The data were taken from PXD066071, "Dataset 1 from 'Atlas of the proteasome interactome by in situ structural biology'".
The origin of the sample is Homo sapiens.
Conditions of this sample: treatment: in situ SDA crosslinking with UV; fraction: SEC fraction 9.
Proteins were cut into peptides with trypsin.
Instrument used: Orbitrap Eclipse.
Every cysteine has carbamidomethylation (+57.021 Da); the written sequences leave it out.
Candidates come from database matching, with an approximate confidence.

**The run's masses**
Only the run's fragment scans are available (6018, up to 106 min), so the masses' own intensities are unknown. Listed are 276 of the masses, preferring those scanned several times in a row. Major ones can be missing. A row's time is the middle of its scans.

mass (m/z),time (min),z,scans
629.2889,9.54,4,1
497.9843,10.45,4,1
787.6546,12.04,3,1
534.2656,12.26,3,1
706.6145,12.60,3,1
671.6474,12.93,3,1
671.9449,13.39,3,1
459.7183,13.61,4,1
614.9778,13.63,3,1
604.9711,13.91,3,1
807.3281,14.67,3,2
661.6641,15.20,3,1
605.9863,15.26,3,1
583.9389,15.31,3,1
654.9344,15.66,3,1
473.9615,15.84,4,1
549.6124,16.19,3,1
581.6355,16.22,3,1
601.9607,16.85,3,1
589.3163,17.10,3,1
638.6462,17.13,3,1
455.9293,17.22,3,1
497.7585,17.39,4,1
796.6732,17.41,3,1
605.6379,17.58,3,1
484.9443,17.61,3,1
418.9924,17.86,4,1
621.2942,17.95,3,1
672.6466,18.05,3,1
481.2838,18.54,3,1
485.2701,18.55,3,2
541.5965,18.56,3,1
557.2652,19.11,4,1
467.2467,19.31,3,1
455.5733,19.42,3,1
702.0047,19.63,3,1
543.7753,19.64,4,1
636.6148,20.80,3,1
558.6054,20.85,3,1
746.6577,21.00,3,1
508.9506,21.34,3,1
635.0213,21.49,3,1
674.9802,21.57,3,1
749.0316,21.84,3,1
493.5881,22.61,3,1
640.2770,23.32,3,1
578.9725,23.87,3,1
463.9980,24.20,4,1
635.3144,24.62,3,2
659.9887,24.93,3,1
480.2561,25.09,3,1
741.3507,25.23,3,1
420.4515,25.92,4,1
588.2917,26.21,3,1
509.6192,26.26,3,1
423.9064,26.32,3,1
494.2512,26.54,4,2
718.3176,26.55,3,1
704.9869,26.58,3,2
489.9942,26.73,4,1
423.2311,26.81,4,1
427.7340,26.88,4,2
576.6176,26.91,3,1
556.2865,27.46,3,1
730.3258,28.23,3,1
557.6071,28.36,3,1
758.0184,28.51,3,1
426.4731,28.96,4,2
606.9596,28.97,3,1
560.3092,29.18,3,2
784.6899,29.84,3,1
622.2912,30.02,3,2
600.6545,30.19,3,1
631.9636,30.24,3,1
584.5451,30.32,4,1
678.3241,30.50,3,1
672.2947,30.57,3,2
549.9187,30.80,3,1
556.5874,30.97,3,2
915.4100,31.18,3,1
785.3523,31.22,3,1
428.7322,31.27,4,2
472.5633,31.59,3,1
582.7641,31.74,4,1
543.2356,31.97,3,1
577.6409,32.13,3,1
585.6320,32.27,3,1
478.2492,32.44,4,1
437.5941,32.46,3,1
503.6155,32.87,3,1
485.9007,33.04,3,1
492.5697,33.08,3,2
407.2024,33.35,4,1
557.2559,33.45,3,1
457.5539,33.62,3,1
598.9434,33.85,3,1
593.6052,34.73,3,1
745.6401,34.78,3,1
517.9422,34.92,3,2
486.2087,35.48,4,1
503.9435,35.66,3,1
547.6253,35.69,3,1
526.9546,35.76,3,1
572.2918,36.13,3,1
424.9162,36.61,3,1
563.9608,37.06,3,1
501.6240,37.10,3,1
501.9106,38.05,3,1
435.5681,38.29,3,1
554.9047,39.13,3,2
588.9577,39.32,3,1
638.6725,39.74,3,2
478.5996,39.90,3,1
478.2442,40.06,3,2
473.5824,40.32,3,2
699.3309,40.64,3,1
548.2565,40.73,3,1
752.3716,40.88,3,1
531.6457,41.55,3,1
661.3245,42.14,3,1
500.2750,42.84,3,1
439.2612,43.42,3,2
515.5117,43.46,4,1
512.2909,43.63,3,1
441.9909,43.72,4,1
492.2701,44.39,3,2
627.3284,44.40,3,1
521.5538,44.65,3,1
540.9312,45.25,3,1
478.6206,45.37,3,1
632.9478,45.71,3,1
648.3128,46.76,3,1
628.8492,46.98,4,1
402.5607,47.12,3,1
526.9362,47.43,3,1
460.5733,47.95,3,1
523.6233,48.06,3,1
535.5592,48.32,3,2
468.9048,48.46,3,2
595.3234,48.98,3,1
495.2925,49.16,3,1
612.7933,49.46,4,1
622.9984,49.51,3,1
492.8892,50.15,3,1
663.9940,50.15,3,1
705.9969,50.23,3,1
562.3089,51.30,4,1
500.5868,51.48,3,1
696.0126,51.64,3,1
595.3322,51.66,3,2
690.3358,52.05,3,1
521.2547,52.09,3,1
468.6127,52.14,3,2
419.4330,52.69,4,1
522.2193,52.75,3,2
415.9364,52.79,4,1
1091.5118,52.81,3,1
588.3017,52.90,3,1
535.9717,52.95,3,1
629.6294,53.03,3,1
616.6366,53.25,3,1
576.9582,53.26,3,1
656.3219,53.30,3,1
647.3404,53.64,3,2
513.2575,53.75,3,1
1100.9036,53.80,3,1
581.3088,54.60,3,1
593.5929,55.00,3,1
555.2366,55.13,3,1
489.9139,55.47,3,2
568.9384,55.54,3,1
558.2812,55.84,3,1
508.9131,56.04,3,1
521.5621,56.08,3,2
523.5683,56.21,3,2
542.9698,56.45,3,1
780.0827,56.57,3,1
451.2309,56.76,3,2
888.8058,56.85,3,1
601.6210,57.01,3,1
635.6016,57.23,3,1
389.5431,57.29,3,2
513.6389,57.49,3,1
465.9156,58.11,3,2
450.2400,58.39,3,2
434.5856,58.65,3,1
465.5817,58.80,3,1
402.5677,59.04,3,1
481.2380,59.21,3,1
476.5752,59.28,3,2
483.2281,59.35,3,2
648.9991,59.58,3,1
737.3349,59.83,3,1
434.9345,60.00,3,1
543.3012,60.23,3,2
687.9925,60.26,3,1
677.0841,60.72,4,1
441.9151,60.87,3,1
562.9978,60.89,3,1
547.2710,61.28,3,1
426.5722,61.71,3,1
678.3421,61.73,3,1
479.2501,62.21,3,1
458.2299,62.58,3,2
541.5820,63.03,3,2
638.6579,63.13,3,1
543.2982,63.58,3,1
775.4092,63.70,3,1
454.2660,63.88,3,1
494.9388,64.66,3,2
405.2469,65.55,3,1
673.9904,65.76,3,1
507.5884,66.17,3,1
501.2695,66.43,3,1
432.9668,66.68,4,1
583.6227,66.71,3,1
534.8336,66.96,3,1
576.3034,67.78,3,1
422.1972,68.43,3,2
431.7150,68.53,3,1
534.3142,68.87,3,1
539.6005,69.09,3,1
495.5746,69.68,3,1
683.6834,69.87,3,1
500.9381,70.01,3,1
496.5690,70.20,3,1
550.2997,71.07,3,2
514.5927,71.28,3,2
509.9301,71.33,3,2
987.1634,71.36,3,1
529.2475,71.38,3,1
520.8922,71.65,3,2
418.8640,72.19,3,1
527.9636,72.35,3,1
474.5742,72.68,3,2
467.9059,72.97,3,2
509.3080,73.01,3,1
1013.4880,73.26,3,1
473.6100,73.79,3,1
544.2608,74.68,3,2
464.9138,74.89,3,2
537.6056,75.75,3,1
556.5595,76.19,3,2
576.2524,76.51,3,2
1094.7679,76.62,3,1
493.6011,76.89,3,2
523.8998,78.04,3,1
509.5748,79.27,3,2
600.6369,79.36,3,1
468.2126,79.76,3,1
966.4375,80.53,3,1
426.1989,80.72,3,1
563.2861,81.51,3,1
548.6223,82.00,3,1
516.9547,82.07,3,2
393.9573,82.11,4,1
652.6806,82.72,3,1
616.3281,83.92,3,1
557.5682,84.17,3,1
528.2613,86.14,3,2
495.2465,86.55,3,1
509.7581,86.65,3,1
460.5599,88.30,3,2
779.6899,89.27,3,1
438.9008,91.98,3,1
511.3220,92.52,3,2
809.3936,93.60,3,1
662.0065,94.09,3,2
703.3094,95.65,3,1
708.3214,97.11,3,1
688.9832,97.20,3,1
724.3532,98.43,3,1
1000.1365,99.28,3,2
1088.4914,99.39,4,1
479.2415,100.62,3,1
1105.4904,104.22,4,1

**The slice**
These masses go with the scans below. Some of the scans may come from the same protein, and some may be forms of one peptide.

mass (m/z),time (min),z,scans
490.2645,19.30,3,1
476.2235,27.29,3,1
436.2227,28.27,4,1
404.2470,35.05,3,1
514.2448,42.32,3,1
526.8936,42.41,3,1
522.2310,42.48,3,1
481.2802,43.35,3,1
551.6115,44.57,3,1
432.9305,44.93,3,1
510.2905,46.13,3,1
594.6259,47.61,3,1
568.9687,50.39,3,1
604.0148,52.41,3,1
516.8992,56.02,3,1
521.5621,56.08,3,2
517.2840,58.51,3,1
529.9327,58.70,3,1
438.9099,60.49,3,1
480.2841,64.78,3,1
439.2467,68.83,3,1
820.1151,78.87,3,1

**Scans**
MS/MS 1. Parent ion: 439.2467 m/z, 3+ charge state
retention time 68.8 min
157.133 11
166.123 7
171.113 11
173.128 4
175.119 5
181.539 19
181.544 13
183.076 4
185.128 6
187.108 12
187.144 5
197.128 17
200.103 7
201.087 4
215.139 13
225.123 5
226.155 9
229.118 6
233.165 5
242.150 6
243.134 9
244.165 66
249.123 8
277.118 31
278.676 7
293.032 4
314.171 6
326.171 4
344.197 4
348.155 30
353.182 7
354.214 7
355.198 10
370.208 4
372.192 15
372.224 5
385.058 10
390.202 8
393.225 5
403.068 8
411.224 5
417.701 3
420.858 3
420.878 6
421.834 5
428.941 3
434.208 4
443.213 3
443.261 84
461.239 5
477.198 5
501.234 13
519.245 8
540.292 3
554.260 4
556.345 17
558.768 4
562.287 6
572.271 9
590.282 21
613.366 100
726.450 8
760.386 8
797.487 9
Possible sequences:
1. ELFEALGIAQPK | high, 99%
Ion assignments: 244.165 is y2 | 372.224 is y3 | 443.261 is y4 | 556.345 is y5 | 278.676 is y5++ | 613.366 is y6 | 726.450 is y7 | 797.487 is y8 | 243.134 is b2 | 390.202 is b3 | 519.245 is b4 | 590.282 is b5 | 760.386 is b7 | 226.155 is y2-H2O | 354.214 is y3-H2O | 355.198 is y3-NH3 | 225.123 is b2-H2O | 372.192 is b3-H2O | 501.234 is b4-H2O | 572.271 is b5-H2O | 215.139 is a2 | 562.287 is a5 | 157.133 is int(AL-CO) | 171.113 is int(LG) | 183.076 is int(EA-H2O) | 185.128 is int(AL) | 200.103 is int(AQ) | 201.087 is int(EA) | 242.150 is int(ALG) | 249.123 is int(FE-CO) | 277.118 is int(FE) | 314.171 is int(EAL) | 348.155 is int(FEA) | 370.208 is int(GIAQ) | 461.239 is int(LFEA)

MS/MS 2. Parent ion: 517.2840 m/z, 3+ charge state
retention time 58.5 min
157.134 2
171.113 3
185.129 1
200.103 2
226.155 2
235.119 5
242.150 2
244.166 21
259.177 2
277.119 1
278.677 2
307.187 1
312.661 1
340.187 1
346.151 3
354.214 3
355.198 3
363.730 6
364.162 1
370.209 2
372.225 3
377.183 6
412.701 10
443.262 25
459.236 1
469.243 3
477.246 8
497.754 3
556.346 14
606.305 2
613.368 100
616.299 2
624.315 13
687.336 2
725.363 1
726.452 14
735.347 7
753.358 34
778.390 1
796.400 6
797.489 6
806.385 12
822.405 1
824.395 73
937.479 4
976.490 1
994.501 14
Relative to scan 1, the neutral mass is about 234.11 Da heavier. Recurring here: that scan's y2, y3, y4, y5, y5++, y6, y7 and y8. Shifted by that mass: that scan's b2 to 477.246 (b4 here), b3 to 624.315 (b5 here), b4 to 753.358 (b6 here), b5 to 824.395 (b7 here), b7 to 994.501 (b9 here).
Possible sequences:
1. HPELFEALGIAQPK | high, 99%
Ion assignments: 244.166 is y2 | 372.225 is y3 | 443.262 is y4 | 556.346 is y5 | 278.677 is y5++ | 613.368 is y6 | 307.187 is y6++ | 726.452 is y7 | 363.730 is y7++ | 797.489 is y8 | 235.119 is b2 | 364.162 is b3 | 477.246 is b4 | 624.315 is b5 | 312.661 is b5++ | 753.358 is b6 | 377.183 is b6++ | 824.395 is b7 | 412.701 is b7++ | 937.479 is b8 | 469.243 is b8++ | 994.501 is b9 | 497.754 is b9++ | 226.155 is y2-H2O | 354.214 is y3-H2O | 355.198 is y3-NH3 | 346.151 is b3-H2O | 459.236 is b4-H2O | 606.305 is b5-H2O | 735.347 is b6-H2O | 806.385 is b7-H2O | 976.490 is b9-H2O | 725.363 is a6 | 796.400 is a7 | 157.134 is int(AL-CO) | 171.113 is int(LG) | 185.129 is int(AL) | 200.103 is int(AQ) | 242.150 is int(ALG) | 277.119 is int(FE) | 340.187 is int(PEL) | 370.209 is int(GIAQ) | 616.299 is int(PELFE) | 687.336 is int(PELFEA)

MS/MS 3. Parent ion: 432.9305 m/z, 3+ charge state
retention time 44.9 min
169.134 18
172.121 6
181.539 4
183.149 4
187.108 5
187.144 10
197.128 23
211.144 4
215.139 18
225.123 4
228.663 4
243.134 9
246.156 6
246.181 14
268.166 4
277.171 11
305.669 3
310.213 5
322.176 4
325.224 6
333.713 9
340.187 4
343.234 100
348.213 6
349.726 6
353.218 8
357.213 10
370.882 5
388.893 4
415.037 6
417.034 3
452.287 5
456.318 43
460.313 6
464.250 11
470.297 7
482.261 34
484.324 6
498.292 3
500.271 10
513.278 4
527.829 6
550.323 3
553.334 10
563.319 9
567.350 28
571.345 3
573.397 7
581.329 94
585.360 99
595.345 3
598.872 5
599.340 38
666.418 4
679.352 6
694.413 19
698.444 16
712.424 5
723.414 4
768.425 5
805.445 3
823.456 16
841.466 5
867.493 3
Possible sequences:
1. EIKEVIELPVK | high, 99%
Ion assignments: 246.181 is y2 | 343.234 is y3 | 172.121 is y3++ | 456.318 is y4 | 228.663 is y4++ | 585.360 is y5 | 698.444 is y6 | 349.726 is y6++ | 527.829 is y9++ | 243.134 is b2 | 500.271 is b4 | 599.340 is b5 | 712.424 is b6 | 841.466 is b7 | 325.224 is y3-H2O | 567.350 is y5-H2O | 225.123 is b2-H2O | 353.218 is b3-H2O | 482.261 is b4-H2O | 581.329 is b5-H2O | 694.413 is b6-H2O | 823.456 is b7-H2O | 215.139 is a2 | 571.345 is a5 | 169.134 is int(PV-CO) | 183.149 is int(LP-CO) | 197.128 is int(PV) | 211.144 is int(LP) | 310.213 is int(LPV) | 322.176 is int(ELP-H2O) | 340.187 is int(ELP) | 357.213 is int(KEV) | 470.297 is int(IKEV)

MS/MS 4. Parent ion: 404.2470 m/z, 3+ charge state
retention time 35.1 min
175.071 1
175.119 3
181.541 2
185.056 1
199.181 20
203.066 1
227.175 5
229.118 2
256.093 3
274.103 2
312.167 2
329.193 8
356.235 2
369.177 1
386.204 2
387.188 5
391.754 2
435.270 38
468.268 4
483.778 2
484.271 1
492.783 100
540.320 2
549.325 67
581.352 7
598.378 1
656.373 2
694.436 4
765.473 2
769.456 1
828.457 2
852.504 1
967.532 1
Possible sequences:
1. ILDSALLRPGR | high, 99%
Ion assignments: 175.119 is y1 | 329.193 is y3 | 598.378 is y5 | 356.235 is y6++ | 391.754 is y7++ | 435.270 is y8++ | 492.783 is y9++ | 549.325 is y10++ | 227.175 is b2 | 312.167 is y3-NH3 | 468.268 is y4-NH3 | 581.352 is y5-NH3 | 694.436 is y6-NH3 | 765.473 is y7-NH3 | 852.504 is y8-NH3 | 967.532 is y9-NH3 | 483.778 is y9-H2O++ | 484.271 is y9-NH3++ | 540.320 is y10-H2O++ | 199.181 is a2 | 175.071 is int(DS-CO) | 185.056 is int(DS-H2O) | 203.066 is int(DS) | 229.118 is int(LD) | 256.093 is int(DSA-H2O) | 274.103 is int(DSA) | 387.188 is int(LDSA)

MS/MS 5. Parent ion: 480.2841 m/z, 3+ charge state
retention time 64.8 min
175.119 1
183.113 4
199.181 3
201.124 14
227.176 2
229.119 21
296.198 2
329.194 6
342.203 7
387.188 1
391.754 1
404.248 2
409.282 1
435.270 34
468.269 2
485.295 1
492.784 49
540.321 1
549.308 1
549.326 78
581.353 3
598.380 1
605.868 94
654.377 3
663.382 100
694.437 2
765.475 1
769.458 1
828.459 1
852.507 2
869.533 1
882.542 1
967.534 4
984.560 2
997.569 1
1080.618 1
Relative to scan 4, the neutral mass is about 228.11 Da heavier. Shared peaks include scan 4's y1, y3, y5, y7++, y8++, y9++ and y10++.
Possible sequences:
1. IDILDSALLRPGR | high, 99%
Ion assignments: 175.119 is y1 | 329.194 is y3 | 485.295 is y4 | 598.380 is y5 | 391.754 is y7++ | 869.533 is y8 | 435.270 is y8++ | 984.560 is y9 | 492.784 is y9++ | 549.326 is y10++ | 605.868 is y11++ | 404.248 is y11+++ | 663.382 is y12++ | 229.119 is b2 | 342.203 is b3 | 468.269 is y4-NH3 | 581.353 is y5-NH3 | 694.437 is y6-NH3 | 765.475 is y7-NH3 | 852.507 is y8-NH3 | 967.534 is y9-NH3 | 1080.618 is y10-NH3 | 540.321 is y10-H2O++ | 654.377 is y12-H2O++ | 201.124 is a2 | 199.181 is int(IL-CO) | 227.176 is int(IL) | 387.188 is int(LDSA)

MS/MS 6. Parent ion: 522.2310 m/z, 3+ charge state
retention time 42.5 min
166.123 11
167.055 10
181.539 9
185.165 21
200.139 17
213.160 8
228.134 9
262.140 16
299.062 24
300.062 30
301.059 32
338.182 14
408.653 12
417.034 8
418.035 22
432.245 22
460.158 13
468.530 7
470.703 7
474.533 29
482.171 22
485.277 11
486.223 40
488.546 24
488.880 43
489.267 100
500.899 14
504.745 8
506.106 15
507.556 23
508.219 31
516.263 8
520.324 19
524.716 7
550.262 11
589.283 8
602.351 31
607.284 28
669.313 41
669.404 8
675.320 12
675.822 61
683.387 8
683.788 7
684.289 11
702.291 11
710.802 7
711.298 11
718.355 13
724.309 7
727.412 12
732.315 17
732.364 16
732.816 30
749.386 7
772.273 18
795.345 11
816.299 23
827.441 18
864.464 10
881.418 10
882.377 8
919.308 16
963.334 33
Possible sequences:
1. VPDSTYEM[+15.9949]IGGLDK and an aluminium ion in place of three protons (+23.958 Da), position not fixed by the fragments | low, 40%
Ion assignments: 262.140 is y2 | 432.245 is y4 | 489.267 is y5 | 602.351 is y6 | 749.386 is y7 | 816.299 is b7 | 963.334 is b8 | 732.364 is y7-NH3 | 724.309 is y13-H2O++ | 500.899 is precursor-CH4SO+++ | 228.134 is int(IGG)

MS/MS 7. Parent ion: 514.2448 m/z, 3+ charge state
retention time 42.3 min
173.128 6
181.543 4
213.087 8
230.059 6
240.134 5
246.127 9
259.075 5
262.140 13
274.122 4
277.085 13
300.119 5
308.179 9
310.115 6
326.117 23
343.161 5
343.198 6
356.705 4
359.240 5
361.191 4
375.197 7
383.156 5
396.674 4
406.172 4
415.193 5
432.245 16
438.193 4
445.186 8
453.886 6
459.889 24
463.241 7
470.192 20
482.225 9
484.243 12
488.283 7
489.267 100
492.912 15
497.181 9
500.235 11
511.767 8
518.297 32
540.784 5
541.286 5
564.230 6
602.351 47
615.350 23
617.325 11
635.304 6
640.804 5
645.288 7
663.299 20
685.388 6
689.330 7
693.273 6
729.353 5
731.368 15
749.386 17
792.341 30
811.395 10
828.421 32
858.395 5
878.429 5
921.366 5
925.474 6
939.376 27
Possible sequences:
1. VPDSTYEM[+15.9949]IGGLDK | high, 98%
Ion assignments: 262.140 is y2 | 432.245 is y4 | 489.267 is y5 | 602.351 is y6 | 749.386 is y7 | 375.197 is y7++ | 878.429 is y8 | 500.235 is b5 | 663.299 is b6 | 792.341 is b7 | 939.376 is b8 | 685.388 is y7-CH4SO | 343.198 is y7-CH4SO++ | 482.225 is b5-H2O | 645.288 is b6-H2O | 921.366 is b8-H2O | 635.304 is a6 | 492.912 is precursor-CH4SO+++ | 213.087 is int(PD) | 259.075 is int(EM[+15.9949]-H2O) | 277.085 is int(EM[+15.9949]) | 300.119 is int(PDS) | 343.161 is int(GGLD) | 564.230 is int(PDSTY) | 693.273 is int(PDSTYE)

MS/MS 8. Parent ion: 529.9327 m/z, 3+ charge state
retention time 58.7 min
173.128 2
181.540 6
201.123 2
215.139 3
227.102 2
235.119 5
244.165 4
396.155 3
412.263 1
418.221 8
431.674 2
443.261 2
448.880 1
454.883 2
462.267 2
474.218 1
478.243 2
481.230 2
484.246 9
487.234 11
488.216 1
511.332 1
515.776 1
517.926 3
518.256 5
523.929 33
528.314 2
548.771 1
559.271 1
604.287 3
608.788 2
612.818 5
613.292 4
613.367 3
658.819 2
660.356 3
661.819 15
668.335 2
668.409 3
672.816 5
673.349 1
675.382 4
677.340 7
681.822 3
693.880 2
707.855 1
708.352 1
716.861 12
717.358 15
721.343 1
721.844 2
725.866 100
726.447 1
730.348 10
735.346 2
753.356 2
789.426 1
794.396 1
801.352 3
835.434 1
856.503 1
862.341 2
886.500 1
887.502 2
Possible sequences: unassigned

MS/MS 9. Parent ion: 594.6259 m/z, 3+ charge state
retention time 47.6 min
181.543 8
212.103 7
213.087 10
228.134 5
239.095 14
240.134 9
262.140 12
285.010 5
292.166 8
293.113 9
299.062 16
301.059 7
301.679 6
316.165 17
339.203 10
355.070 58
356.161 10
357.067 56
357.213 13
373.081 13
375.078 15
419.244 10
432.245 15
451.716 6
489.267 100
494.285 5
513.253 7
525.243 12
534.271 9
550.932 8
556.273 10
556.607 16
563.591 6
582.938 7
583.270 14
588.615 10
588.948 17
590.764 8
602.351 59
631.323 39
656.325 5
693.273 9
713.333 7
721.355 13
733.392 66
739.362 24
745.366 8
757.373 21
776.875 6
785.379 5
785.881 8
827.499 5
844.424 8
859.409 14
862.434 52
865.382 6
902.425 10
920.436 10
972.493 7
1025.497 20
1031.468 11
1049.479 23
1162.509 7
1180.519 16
Against scan 7, the neutral mass is about 241.14 Da heavier. Recurring here: scan 7's y2, y4, y5 and y6. Moved by the same mass: that scan's b8 to 1180.519 (b10 here).
Possible sequences:
1. EKVPDSTYEMIGGLDK | high, 99%
Ion assignments: 262.140 is y2 | 432.245 is y4 | 489.267 is y5 | 602.351 is y6 | 301.679 is y6++ | 733.392 is y7 | 862.434 is y8 | 1025.497 is y9 | 513.253 is y9++ | 713.333 is y13++ | 357.213 is b3 | 656.325 is b6 | 757.373 is b7 | 920.436 is b8 | 1049.479 is b9 | 525.243 is b9++ | 1180.519 is b10 | 590.764 is b10++ | 844.424 is y8-H2O | 240.134 is b2-H2O | 339.203 is b3-H2O | 739.362 is b7-H2O | 902.425 is b8-H2O | 451.716 is b8-H2O++ | 1031.468 is b9-H2O | 1162.509 is b10-H2O | 588.948 is precursor-NH3+++ | 213.087 is int(PD) | 228.134 is int(IGG) | 293.113 is int(YE) | 693.273 is int(PDSTYE)

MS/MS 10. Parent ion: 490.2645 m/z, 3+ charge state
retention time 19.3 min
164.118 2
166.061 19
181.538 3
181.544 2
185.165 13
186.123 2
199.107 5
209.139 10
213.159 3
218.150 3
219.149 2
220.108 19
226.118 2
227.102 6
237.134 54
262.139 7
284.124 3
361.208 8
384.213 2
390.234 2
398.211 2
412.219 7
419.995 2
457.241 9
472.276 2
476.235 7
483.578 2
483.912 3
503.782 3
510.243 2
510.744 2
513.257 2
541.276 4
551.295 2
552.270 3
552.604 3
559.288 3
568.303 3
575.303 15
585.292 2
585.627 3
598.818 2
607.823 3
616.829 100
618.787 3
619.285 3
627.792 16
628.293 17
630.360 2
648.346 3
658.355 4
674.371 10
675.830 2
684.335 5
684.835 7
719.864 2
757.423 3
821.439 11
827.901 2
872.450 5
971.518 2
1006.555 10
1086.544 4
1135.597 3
Possible sequences:
1. VHPEGKFVVDVDK | high, 99%
Ion assignments: 262.139 is y2 | 361.208 is y3 | 476.235 is y4 | 575.303 is y5 | 674.371 is y6 | 821.439 is y7 | 1006.555 is y9 | 503.782 is y9++ | 1135.597 is y10 | 568.303 is y10++ | 616.829 is y11++ | 457.241 is y12+++ | 237.134 is b2 | 648.346 is b6 | 398.211 is b7++ | 607.823 is y11-H2O++ | 209.139 is a2 | 186.123 is int(GK) | 199.107 is int(PE-CO) | 227.102 is int(PE) | 284.124 is int(PEG) | 412.219 is int(PEGK) | 559.288 is int(PEGKF) | 658.355 is int(PEGKFV)

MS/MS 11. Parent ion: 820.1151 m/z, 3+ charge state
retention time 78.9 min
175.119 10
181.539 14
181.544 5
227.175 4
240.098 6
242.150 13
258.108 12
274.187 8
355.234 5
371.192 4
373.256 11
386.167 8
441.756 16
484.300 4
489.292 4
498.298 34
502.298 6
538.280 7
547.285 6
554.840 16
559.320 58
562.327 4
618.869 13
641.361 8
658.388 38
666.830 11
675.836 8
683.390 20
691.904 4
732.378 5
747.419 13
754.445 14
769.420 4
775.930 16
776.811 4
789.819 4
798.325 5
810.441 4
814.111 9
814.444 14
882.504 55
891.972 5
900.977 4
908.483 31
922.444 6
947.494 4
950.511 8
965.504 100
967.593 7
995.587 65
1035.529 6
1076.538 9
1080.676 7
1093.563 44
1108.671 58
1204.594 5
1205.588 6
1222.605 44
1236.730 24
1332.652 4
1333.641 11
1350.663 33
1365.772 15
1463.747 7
Possible sequences:
1. LLREELQLLQEQGSYVGEVVR | high, 99%
Ion assignments: 175.119 is y1 | 274.187 is y2 | 373.256 is y3 | 502.298 is y4 | 559.320 is y5 | 658.388 is y6 | 908.483 is y8 | 965.504 is y9 | 1093.563 is y10 | 547.285 is y10++ | 1222.605 is y11 | 1350.663 is y12 | 675.836 is y12++ | 1463.747 is y13 | 732.378 is y13++ | 227.175 is b2 | 641.361 is b5 | 754.445 is b6 | 882.504 is b7 | 441.756 is b7++ | 995.587 is b8 | 498.298 is b8++ | 1108.671 is b9 | 554.840 is b9++ | 1236.730 is b10 | 618.869 is b10++ | 1365.772 is b11 | 683.390 is b11++ | 747.419 is b12++ | 775.930 is b13++ | 900.977 is b15++ | 950.511 is b16++ | 947.494 is y9-H2O | 1076.538 is y10-NH3 | 538.280 is y10-H2O++ | 1204.594 is y11-H2O | 1205.588 is y11-NH3 | 1332.652 is y12-H2O | 1333.641 is y12-NH3 | 666.830 is y12-H2O++ | 489.292 is b8-H2O++ | 810.441 is b14-H2O++ | 891.972 is b15-H2O++ | 967.593 is a8 | 1080.676 is a9 | 814.111 is precursor-H2O+++ | 814.444 is precursor-NH3+++ | 240.098 is int(QE-H2O) | 242.150 is int(LQ) | 258.108 is int(QE) | 355.234 is int(LQL) | 371.192 is int(ELQ) | 386.167 is int(QEQ)

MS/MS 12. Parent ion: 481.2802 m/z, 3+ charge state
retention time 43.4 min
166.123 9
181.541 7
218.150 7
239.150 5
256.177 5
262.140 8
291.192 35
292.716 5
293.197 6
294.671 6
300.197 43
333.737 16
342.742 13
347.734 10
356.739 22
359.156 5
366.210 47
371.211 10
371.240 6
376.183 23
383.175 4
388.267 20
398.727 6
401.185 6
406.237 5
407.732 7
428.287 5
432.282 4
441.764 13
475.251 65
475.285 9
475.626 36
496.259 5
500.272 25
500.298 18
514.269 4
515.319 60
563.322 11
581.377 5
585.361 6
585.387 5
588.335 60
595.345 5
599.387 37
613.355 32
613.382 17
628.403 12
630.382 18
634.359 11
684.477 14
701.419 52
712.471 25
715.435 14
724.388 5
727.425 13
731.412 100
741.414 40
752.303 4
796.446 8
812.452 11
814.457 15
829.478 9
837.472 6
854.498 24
Possible sequences:
1. KIEELQLIVNDK | high, 99%
Ion assignments: 262.140 is y2 | 376.183 is y3 | 475.251 is y4 | 588.335 is y5 | 294.671 is y5++ | 701.419 is y6 | 829.478 is y7 | 500.272 is b4 | 613.355 is b5 | 741.414 is b6 | 371.211 is b6++ | 854.498 is b7 | 359.156 is y3-NH3 | 812.452 is y7-NH3 | 406.237 is y7-H2O++ | 595.345 is b5-H2O | 724.388 is b6-NH3 | 837.472 is b7-NH3 | 585.361 is a5

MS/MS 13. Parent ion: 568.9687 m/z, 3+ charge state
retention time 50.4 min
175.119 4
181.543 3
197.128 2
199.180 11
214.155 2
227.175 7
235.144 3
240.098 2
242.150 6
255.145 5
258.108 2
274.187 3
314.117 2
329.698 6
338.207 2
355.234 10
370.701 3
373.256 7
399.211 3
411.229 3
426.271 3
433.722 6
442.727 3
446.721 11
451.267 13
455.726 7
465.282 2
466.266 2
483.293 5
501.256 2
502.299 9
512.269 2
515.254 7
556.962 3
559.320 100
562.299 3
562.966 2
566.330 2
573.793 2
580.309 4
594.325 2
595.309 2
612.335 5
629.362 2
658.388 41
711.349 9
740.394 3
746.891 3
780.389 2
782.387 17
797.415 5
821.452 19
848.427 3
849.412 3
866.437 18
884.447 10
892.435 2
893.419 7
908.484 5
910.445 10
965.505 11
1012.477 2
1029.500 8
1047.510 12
Relative to scan 11, this peptide measures about 753.44 Da lighter. Recurring here: scan 11's y1, y2, y3, y4, y5, y6, y8 and y9. Shifted by that mass: scan 11's b8 to 242.150 (b2 here), b9 to 355.234 (b3 here), b10 to 483.293 (b4 here), b11 to 612.335 (b5 here).
Possible sequences:
1. QLLQEQGSYVGEVVR | high, 99%
Ion assignments: 175.119 is y1 | 274.187 is y2 | 373.256 is y3 | 502.299 is y4 | 559.320 is y5 | 658.388 is y6 | 329.698 is y6++ | 821.452 is y7 | 411.229 is y7++ | 908.484 is y8 | 965.505 is y9 | 242.150 is b2 | 355.234 is b3 | 483.293 is b4 | 612.335 is b5 | 740.394 is b6 | 797.415 is b7 | 884.447 is b8 | 1047.510 is b9 | 338.207 is b3-NH3 | 465.282 is b4-H2O | 466.266 is b4-NH3 | 594.325 is b5-H2O | 595.309 is b5-NH3 | 780.389 is b7-NH3 | 866.437 is b8-H2O | 1029.500 is b9-H2O | 214.155 is a2 | 562.966 is precursor-H2O+++ | 199.180 is int(LL-CO) | 227.175 is int(LL) | 240.098 is int(QE-H2O) | 258.108 is int(QE)

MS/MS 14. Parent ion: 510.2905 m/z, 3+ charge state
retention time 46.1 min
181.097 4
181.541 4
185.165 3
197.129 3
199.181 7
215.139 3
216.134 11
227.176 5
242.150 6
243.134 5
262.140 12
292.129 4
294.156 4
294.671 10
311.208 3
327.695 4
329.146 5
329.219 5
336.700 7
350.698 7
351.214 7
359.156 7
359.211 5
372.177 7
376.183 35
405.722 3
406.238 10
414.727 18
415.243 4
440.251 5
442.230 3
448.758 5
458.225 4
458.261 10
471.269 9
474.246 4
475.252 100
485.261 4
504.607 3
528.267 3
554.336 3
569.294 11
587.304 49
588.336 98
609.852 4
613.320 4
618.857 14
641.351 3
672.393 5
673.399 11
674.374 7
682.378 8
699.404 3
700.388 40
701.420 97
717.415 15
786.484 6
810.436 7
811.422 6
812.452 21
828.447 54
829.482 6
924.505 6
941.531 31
Compared with scan 12, this peptide measures about 87.03 Da heavier. Recurring here: scan 12's y2, y3, y4, y5, y5++, y6 and y7. Moved by the same mass, divided by the ion's charge: that scan's b4 to 587.304 (b5 here), b5 to 700.388 (b6 here), b6 to 828.447 (b7 here), b6++ to 414.727 (b7++ here), b7 to 941.531 (b8 here).
Possible sequences:
1. SKIEELQLIVNDK | high, 99%
Ion assignments: 262.140 is y2 | 376.183 is y3 | 475.252 is y4 | 588.336 is y5 | 294.671 is y5++ | 701.420 is y6 | 351.214 is y6++ | 829.482 is y7 | 415.243 is y7++ | 216.134 is b2 | 329.219 is b3 | 458.261 is b4 | 587.304 is b5 | 294.156 is b5++ | 700.388 is b6 | 350.698 is b6++ | 828.447 is b7 | 414.727 is b7++ | 941.531 is b8 | 471.269 is b8++ | 359.156 is y3-NH3 | 458.225 is y4-NH3 | 812.452 is y7-NH3 | 406.238 is y7-H2O++ | 311.208 is b3-H2O | 440.251 is b4-H2O | 569.294 is b5-H2O | 682.378 is b6-H2O | 810.436 is b7-H2O | 811.422 is b7-NH3 | 405.722 is b7-H2O++ | 924.505 is b8-NH3 | 672.393 is a6 | 199.181 is int(LI-CO) | 215.139 is int(IE-CO) | 227.176 is int(LI) | 242.150 is int(LQ) | 243.134 is int(IE) | 329.146 is int(VND) | 372.177 is int(IEE) | 442.230 is int(IVND) | 485.261 is int(IEEL)

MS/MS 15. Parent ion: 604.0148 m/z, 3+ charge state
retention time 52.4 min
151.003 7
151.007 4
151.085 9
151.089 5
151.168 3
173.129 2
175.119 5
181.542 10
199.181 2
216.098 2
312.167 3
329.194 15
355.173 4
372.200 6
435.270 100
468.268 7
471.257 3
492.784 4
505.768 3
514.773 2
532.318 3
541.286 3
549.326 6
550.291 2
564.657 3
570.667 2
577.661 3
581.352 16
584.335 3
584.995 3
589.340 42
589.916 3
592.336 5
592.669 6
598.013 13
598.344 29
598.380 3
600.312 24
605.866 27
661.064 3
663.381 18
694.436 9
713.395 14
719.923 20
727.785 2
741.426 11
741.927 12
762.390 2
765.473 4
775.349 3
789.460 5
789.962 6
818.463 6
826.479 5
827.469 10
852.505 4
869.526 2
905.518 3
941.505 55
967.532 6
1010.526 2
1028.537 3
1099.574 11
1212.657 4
Compared with scan 5, this peptide measures about 371.19 Da heavier. Shared peaks include that scan's y1, y3, y5, y8, y8++, y9++, y10++ and y11++. Shifted by that mass: scan 5's b2 to 600.312 (b5 here), b3 to 713.395 (b6 here).
Possible sequences:
1. TNRIDILDSALLRPGR | high, 99%
Ion assignments: 175.119 is y1 | 329.194 is y3 | 598.380 is y5 | 869.526 is y8 | 435.270 is y8++ | 492.784 is y9++ | 549.326 is y10++ | 605.866 is y11++ | 719.923 is y13++ | 532.318 is y14+++ | 216.098 is b2 | 372.200 is b3 | 600.312 is b5 | 713.395 is b6 | 826.479 is b7 | 941.505 is b8 | 471.257 is b8++ | 1028.537 is b9 | 514.773 is b9++ | 1099.574 is b10 | 550.291 is b10++ | 1212.657 is b11 | 663.381 is b12++ | 741.426 is b13++ | 818.463 is b15++ | 312.167 is y3-NH3 | 468.268 is y4-NH3 | 581.352 is y5-NH3 | 694.436 is y6-NH3 | 765.473 is y7-NH3 | 852.505 is y8-NH3 | 967.532 is y9-NH3 | 789.460 is y14-NH3++ | 355.173 is b3-NH3 | 1010.526 is b9-H2O | 505.768 is b9-H2O++ | 541.286 is b10-H2O++ | 598.013 is precursor-H2O+++ | 598.344 is precursor-NH3+++ | 905.518 is precursor++ | 741.927 is b13++ iso1 | 789.962 is y14-NH3++ iso1

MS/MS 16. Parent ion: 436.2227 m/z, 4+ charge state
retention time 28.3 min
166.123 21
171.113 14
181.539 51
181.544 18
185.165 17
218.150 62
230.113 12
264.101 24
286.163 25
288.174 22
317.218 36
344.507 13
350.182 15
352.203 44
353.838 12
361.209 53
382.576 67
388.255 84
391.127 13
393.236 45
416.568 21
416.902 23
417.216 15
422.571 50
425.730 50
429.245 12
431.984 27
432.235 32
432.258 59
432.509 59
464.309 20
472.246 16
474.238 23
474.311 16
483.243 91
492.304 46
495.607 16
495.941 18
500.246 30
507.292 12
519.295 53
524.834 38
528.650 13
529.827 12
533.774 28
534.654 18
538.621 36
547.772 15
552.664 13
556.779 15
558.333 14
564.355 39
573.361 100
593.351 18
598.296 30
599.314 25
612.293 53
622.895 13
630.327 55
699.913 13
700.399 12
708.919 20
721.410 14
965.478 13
Possible sequences:
1. RVHVTQEDFE[-18.0106]MAVAK | fairly high, 85%
Ion assignments: 218.150 is y2 | 317.218 is y3 | 388.255 is y4 | 519.295 is y5 | 630.327 is y6 | 393.236 is b3 | 492.304 is b4 | 593.351 is b5 | 721.410 is b6 | 361.209 is b6++ | 425.730 is b7++ | 965.478 is b8 | 483.243 is b8++ | 556.779 is b9++ | 612.293 is b10++ | 288.174 is b5-H2O++ | 352.203 is b6-H2O++ | 417.216 is b7-NH3++ | 474.238 is b8-H2O++ | 547.772 is b9-H2O++ | 464.309 is a4 | 171.113 is int(AV) | 230.113 is int(TQ)

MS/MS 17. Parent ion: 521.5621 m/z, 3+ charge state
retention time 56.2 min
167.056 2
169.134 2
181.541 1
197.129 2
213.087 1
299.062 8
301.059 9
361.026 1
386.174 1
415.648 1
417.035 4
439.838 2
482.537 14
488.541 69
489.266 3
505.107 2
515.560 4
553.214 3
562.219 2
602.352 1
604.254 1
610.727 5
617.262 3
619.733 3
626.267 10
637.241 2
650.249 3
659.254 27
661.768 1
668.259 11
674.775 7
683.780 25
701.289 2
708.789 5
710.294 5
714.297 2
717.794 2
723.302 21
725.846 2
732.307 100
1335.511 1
Possible sequences:
1. VPDSTYEMIGGLDK plus a calcium ion in place of two protons (+37.947 Da), site not determined | low, 40%
Ion assignments: 489.266 is y5 | 602.352 is y6 | 626.267 is y11++ | 683.780 is y12++ | 732.307 is y13++ | 488.541 is y13+++ | 197.129 is b2 | 617.262 is y11-H2O++ | 674.775 is y12-H2O++ | 723.302 is y13-H2O++ | 169.134 is a2 | 515.560 is precursor-H2O+++ | 213.087 is int(PD)

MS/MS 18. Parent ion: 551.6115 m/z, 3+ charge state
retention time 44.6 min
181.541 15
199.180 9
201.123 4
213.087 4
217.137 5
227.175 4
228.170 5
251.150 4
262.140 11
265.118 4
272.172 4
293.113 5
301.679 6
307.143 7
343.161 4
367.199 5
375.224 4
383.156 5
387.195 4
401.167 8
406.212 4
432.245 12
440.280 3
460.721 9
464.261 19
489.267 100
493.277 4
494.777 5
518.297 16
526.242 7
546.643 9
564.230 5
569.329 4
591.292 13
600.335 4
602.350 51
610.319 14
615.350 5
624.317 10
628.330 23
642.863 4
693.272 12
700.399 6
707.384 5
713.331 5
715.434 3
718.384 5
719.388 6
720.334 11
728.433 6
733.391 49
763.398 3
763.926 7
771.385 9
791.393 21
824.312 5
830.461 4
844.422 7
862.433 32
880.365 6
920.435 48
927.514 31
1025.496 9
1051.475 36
Compared with scan 9, the neutral mass is about 129.04 Da lighter. Shared peaks include that scan's y4, y5, y6, y6++, y7, y8, y9 and y13++. Shifted by that mass, divided by the ion's charge: that scan's b3 to 228.170 (b2 here), b7 to 628.330 (b6 here), b8 to 791.393 (b7 here), b9 to 920.435 (b8 here), b9++ to 460.721 (b8++ here).
Possible sequences:
1. KVPDSTYEMIGGLDK | high, 99%
Ion assignments: 262.140 is y2 | 375.224 is y3 | 432.245 is y4 | 489.267 is y5 | 602.350 is y6 | 301.679 is y6++ | 733.391 is y7 | 367.199 is y7++ | 862.433 is y8 | 1025.496 is y9 | 713.331 is y13++ | 228.170 is b2 | 628.330 is b6 | 791.393 is b7 | 920.435 is b8 | 460.721 is b8++ | 1051.475 is b9 | 526.242 is b9++ | 844.422 is y8-H2O | 610.319 is b6-H2O | 387.195 is b7-H2O++ | 600.335 is a6 | 763.398 is a7 | 213.087 is int(PD) | 265.118 is int(TY) | 293.113 is int(YE) | 343.161 is int(GGLD) | 401.167 is int(PDST) | 564.230 is int(PDSTY) | 693.272 is int(PDSTYE)

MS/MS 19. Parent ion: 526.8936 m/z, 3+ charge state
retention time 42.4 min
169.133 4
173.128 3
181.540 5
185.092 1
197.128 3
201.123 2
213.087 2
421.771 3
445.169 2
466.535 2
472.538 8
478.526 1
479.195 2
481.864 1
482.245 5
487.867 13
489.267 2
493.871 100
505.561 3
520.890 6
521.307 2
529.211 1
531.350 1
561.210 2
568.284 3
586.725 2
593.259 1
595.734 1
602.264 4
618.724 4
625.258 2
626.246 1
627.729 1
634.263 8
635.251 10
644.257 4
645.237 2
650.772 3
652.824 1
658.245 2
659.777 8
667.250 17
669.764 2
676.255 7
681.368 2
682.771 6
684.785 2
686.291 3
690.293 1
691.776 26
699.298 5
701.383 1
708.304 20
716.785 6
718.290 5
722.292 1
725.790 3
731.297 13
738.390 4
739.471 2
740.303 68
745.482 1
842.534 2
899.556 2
Possible sequences: no peptide assigned

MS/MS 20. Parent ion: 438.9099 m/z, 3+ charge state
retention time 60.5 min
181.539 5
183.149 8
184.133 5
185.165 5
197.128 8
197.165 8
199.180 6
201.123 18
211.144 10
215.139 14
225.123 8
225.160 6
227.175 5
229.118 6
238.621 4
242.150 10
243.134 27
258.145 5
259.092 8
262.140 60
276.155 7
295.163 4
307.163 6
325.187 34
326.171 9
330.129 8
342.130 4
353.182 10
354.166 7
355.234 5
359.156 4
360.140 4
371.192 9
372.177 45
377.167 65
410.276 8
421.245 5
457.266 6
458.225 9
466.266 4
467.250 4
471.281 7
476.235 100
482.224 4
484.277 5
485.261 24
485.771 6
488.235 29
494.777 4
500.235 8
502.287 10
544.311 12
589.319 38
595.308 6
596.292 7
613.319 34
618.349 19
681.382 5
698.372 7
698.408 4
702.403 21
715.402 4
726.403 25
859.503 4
Possible sequences:
1. IEELQLIVN[+0.9840]DK | high, 99%
Ion assignments: 262.140 is y2 | 377.167 is y3 | 476.235 is y4 | 238.621 is y4++ | 589.319 is y5 | 295.163 is y5++ | 702.403 is y6 | 243.134 is b2 | 372.177 is b3 | 485.261 is b4 | 613.319 is b5 | 726.403 is b6 | 359.156 is y3-H2O | 360.140 is y3-NH3 | 458.225 is y4-H2O | 225.123 is b2-H2O | 354.166 is b3-H2O | 467.250 is b4-H2O | 595.308 is b5-H2O | 596.292 is b5-NH3 | 215.139 is a2 | 457.266 is a4 | 698.408 is a6 | 199.180 is int(LI-CO) | 227.175 is int(LI) | 242.150 is int(LQ) | 259.092 is int(EE) | 330.129 is int(VN[+0.9840]D) | 353.182 is int(ELQ-H2O) | 355.234 is int(LQL) | 371.192 is int(ELQ) | 484.277 is int(ELQL) | 500.235 is int(EELQ)

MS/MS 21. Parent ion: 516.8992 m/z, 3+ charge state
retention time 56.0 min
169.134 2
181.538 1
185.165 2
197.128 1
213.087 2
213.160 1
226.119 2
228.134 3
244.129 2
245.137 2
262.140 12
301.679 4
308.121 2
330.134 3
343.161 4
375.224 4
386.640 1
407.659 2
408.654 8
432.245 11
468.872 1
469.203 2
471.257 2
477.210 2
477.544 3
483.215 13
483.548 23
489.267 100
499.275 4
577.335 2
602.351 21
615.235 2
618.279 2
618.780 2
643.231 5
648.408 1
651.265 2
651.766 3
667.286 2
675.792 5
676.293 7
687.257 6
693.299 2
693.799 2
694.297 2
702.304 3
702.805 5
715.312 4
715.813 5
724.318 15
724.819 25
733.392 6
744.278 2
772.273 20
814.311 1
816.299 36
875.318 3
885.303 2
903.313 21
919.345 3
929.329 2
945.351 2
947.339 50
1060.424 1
Against scan 7, this peptide measures about 7.96 Da heavier. Recurring here: that scan's y2, y4, y5 and y6. Shifted by that mass: that scan's b8 to 947.339.
Possible sequences:
1. VPDSTYEMIGGLDK and an aluminium ion in place of three protons (+23.958 Da), position not fixed by the fragments | fairly high, 90%
Ion assignments: 262.140 is y2 | 375.224 is y3 | 432.245 is y4 | 489.267 is y5 | 245.137 is y5++ | 602.351 is y6 | 301.679 is y6++ | 733.392 is y7 | 197.128 is b2 | 687.257 is b6 | 816.299 is b7 | 947.339 is b8 | 1060.424 is b9 | 244.129 is y2-H2O | 471.257 is y5-H2O | 929.329 is b8-H2O | 169.134 is a2 | 308.121 is a3 | 919.345 is a8 | 228.134 is int(IGG) | 343.161 is int(GGLD)

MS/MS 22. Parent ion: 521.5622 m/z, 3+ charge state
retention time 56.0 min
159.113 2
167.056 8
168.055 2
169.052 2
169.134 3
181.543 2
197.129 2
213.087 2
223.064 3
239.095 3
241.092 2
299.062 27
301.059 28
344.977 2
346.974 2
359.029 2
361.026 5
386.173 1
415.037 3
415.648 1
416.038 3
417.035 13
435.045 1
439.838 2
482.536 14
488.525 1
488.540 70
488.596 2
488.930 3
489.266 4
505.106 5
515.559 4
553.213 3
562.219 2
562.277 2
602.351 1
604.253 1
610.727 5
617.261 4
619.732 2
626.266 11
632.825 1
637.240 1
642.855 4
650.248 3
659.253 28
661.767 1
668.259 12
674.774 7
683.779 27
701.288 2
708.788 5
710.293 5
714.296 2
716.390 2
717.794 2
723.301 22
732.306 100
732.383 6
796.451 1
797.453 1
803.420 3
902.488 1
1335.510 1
Possible sequences:
1. VPDSTYEMIGGLDK and a calcium ion in place of two protons (+37.947 Da), position not fixed by the fragments | low, 40%
Ion assignments: 489.266 is y5 | 602.351 is y6 | 626.266 is y11++ | 683.779 is y12++ | 732.306 is y13++ | 488.540 is y13+++ | 197.129 is b2 | 617.261 is y11-H2O++ | 674.774 is y12-H2O++ | 723.301 is y13-H2O++ | 169.134 is a2 | 515.559 is precursor-H2O+++

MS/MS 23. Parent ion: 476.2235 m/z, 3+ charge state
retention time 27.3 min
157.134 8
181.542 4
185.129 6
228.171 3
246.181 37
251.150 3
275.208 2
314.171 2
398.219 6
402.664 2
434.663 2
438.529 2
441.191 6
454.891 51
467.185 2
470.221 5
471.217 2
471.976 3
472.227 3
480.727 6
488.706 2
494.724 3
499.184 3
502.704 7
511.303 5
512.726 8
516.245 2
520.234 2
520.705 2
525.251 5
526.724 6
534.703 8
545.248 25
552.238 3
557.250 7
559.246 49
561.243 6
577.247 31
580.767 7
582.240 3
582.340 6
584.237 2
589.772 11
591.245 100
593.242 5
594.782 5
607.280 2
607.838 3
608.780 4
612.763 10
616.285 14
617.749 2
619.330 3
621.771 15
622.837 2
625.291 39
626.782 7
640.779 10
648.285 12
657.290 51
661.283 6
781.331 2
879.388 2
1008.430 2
Possible sequences: no confident match

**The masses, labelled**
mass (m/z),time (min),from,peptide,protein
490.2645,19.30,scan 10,VHPEGKFVVDVDK,PSMC5
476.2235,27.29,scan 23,unknown,-
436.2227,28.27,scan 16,RVHVTQEDFE[-18.0106]MAVAK,PSMC5
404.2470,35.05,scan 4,ILDSALLRPGR,PSMC5
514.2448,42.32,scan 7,VPDSTYEM[+15.9949]IGGLDK,PSMC5
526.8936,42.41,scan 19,unknown,-
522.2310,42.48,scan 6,"VPDSTYEM[+15.9949]IGGLDK plus an aluminium ion in place of three protons (+23.958 Da), site not determined (only a guess)","PSMC5, if the peptide is right"
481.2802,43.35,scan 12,KIEELQLIVNDK,PSMC5
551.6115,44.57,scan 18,KVPDSTYEMIGGLDK,PSMC5
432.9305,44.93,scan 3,EIKEVIELPVK,PSMC5
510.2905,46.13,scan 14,SKIEELQLIVNDK,PSMC5
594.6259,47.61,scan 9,EKVPDSTYEMIGGLDK,PSMC5
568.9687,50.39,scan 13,QLLQEQGSYVGEVVR,PSMC5
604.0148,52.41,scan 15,TNRIDILDSALLRPGR,PSMC5
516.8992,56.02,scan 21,"VPDSTYEMIGGLDK and an aluminium ion in place of three protons (+23.958 Da), position not fixed by the fragments",PSMC5
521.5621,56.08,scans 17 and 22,"VPDSTYEMIGGLDK, carrying a calcium ion in place of two protons (+37.947 Da) at an undetermined site (only a guess)","PSMC5, if the peptide is right"
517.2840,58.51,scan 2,HPELFEALGIAQPK,PSMC5
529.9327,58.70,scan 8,unknown,-
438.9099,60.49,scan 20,IEELQLIVN[+0.9840]DK,PSMC5
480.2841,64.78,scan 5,IDILDSALLRPGR,PSMC5
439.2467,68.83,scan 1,ELFEALGIAQPK,PSMC5
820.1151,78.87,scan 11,LLREELQLLQEQGSYVGEVVR,PSMC5

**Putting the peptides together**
- Scans 1, 2, 3, 4, 5, 7, 9, 10, 11, 12, 13, 14, 15, 16, 18, 20 and 21: 16 peptides of 26S proteasome regulatory subunit 8 (PSMC5, P62195). These scans cover residues 26-38, 58-78, 89-101, 141-156, 160-184, 295-310 and 375-389 of its 406 residues. Scans 6, 17 and 22 may belong here too.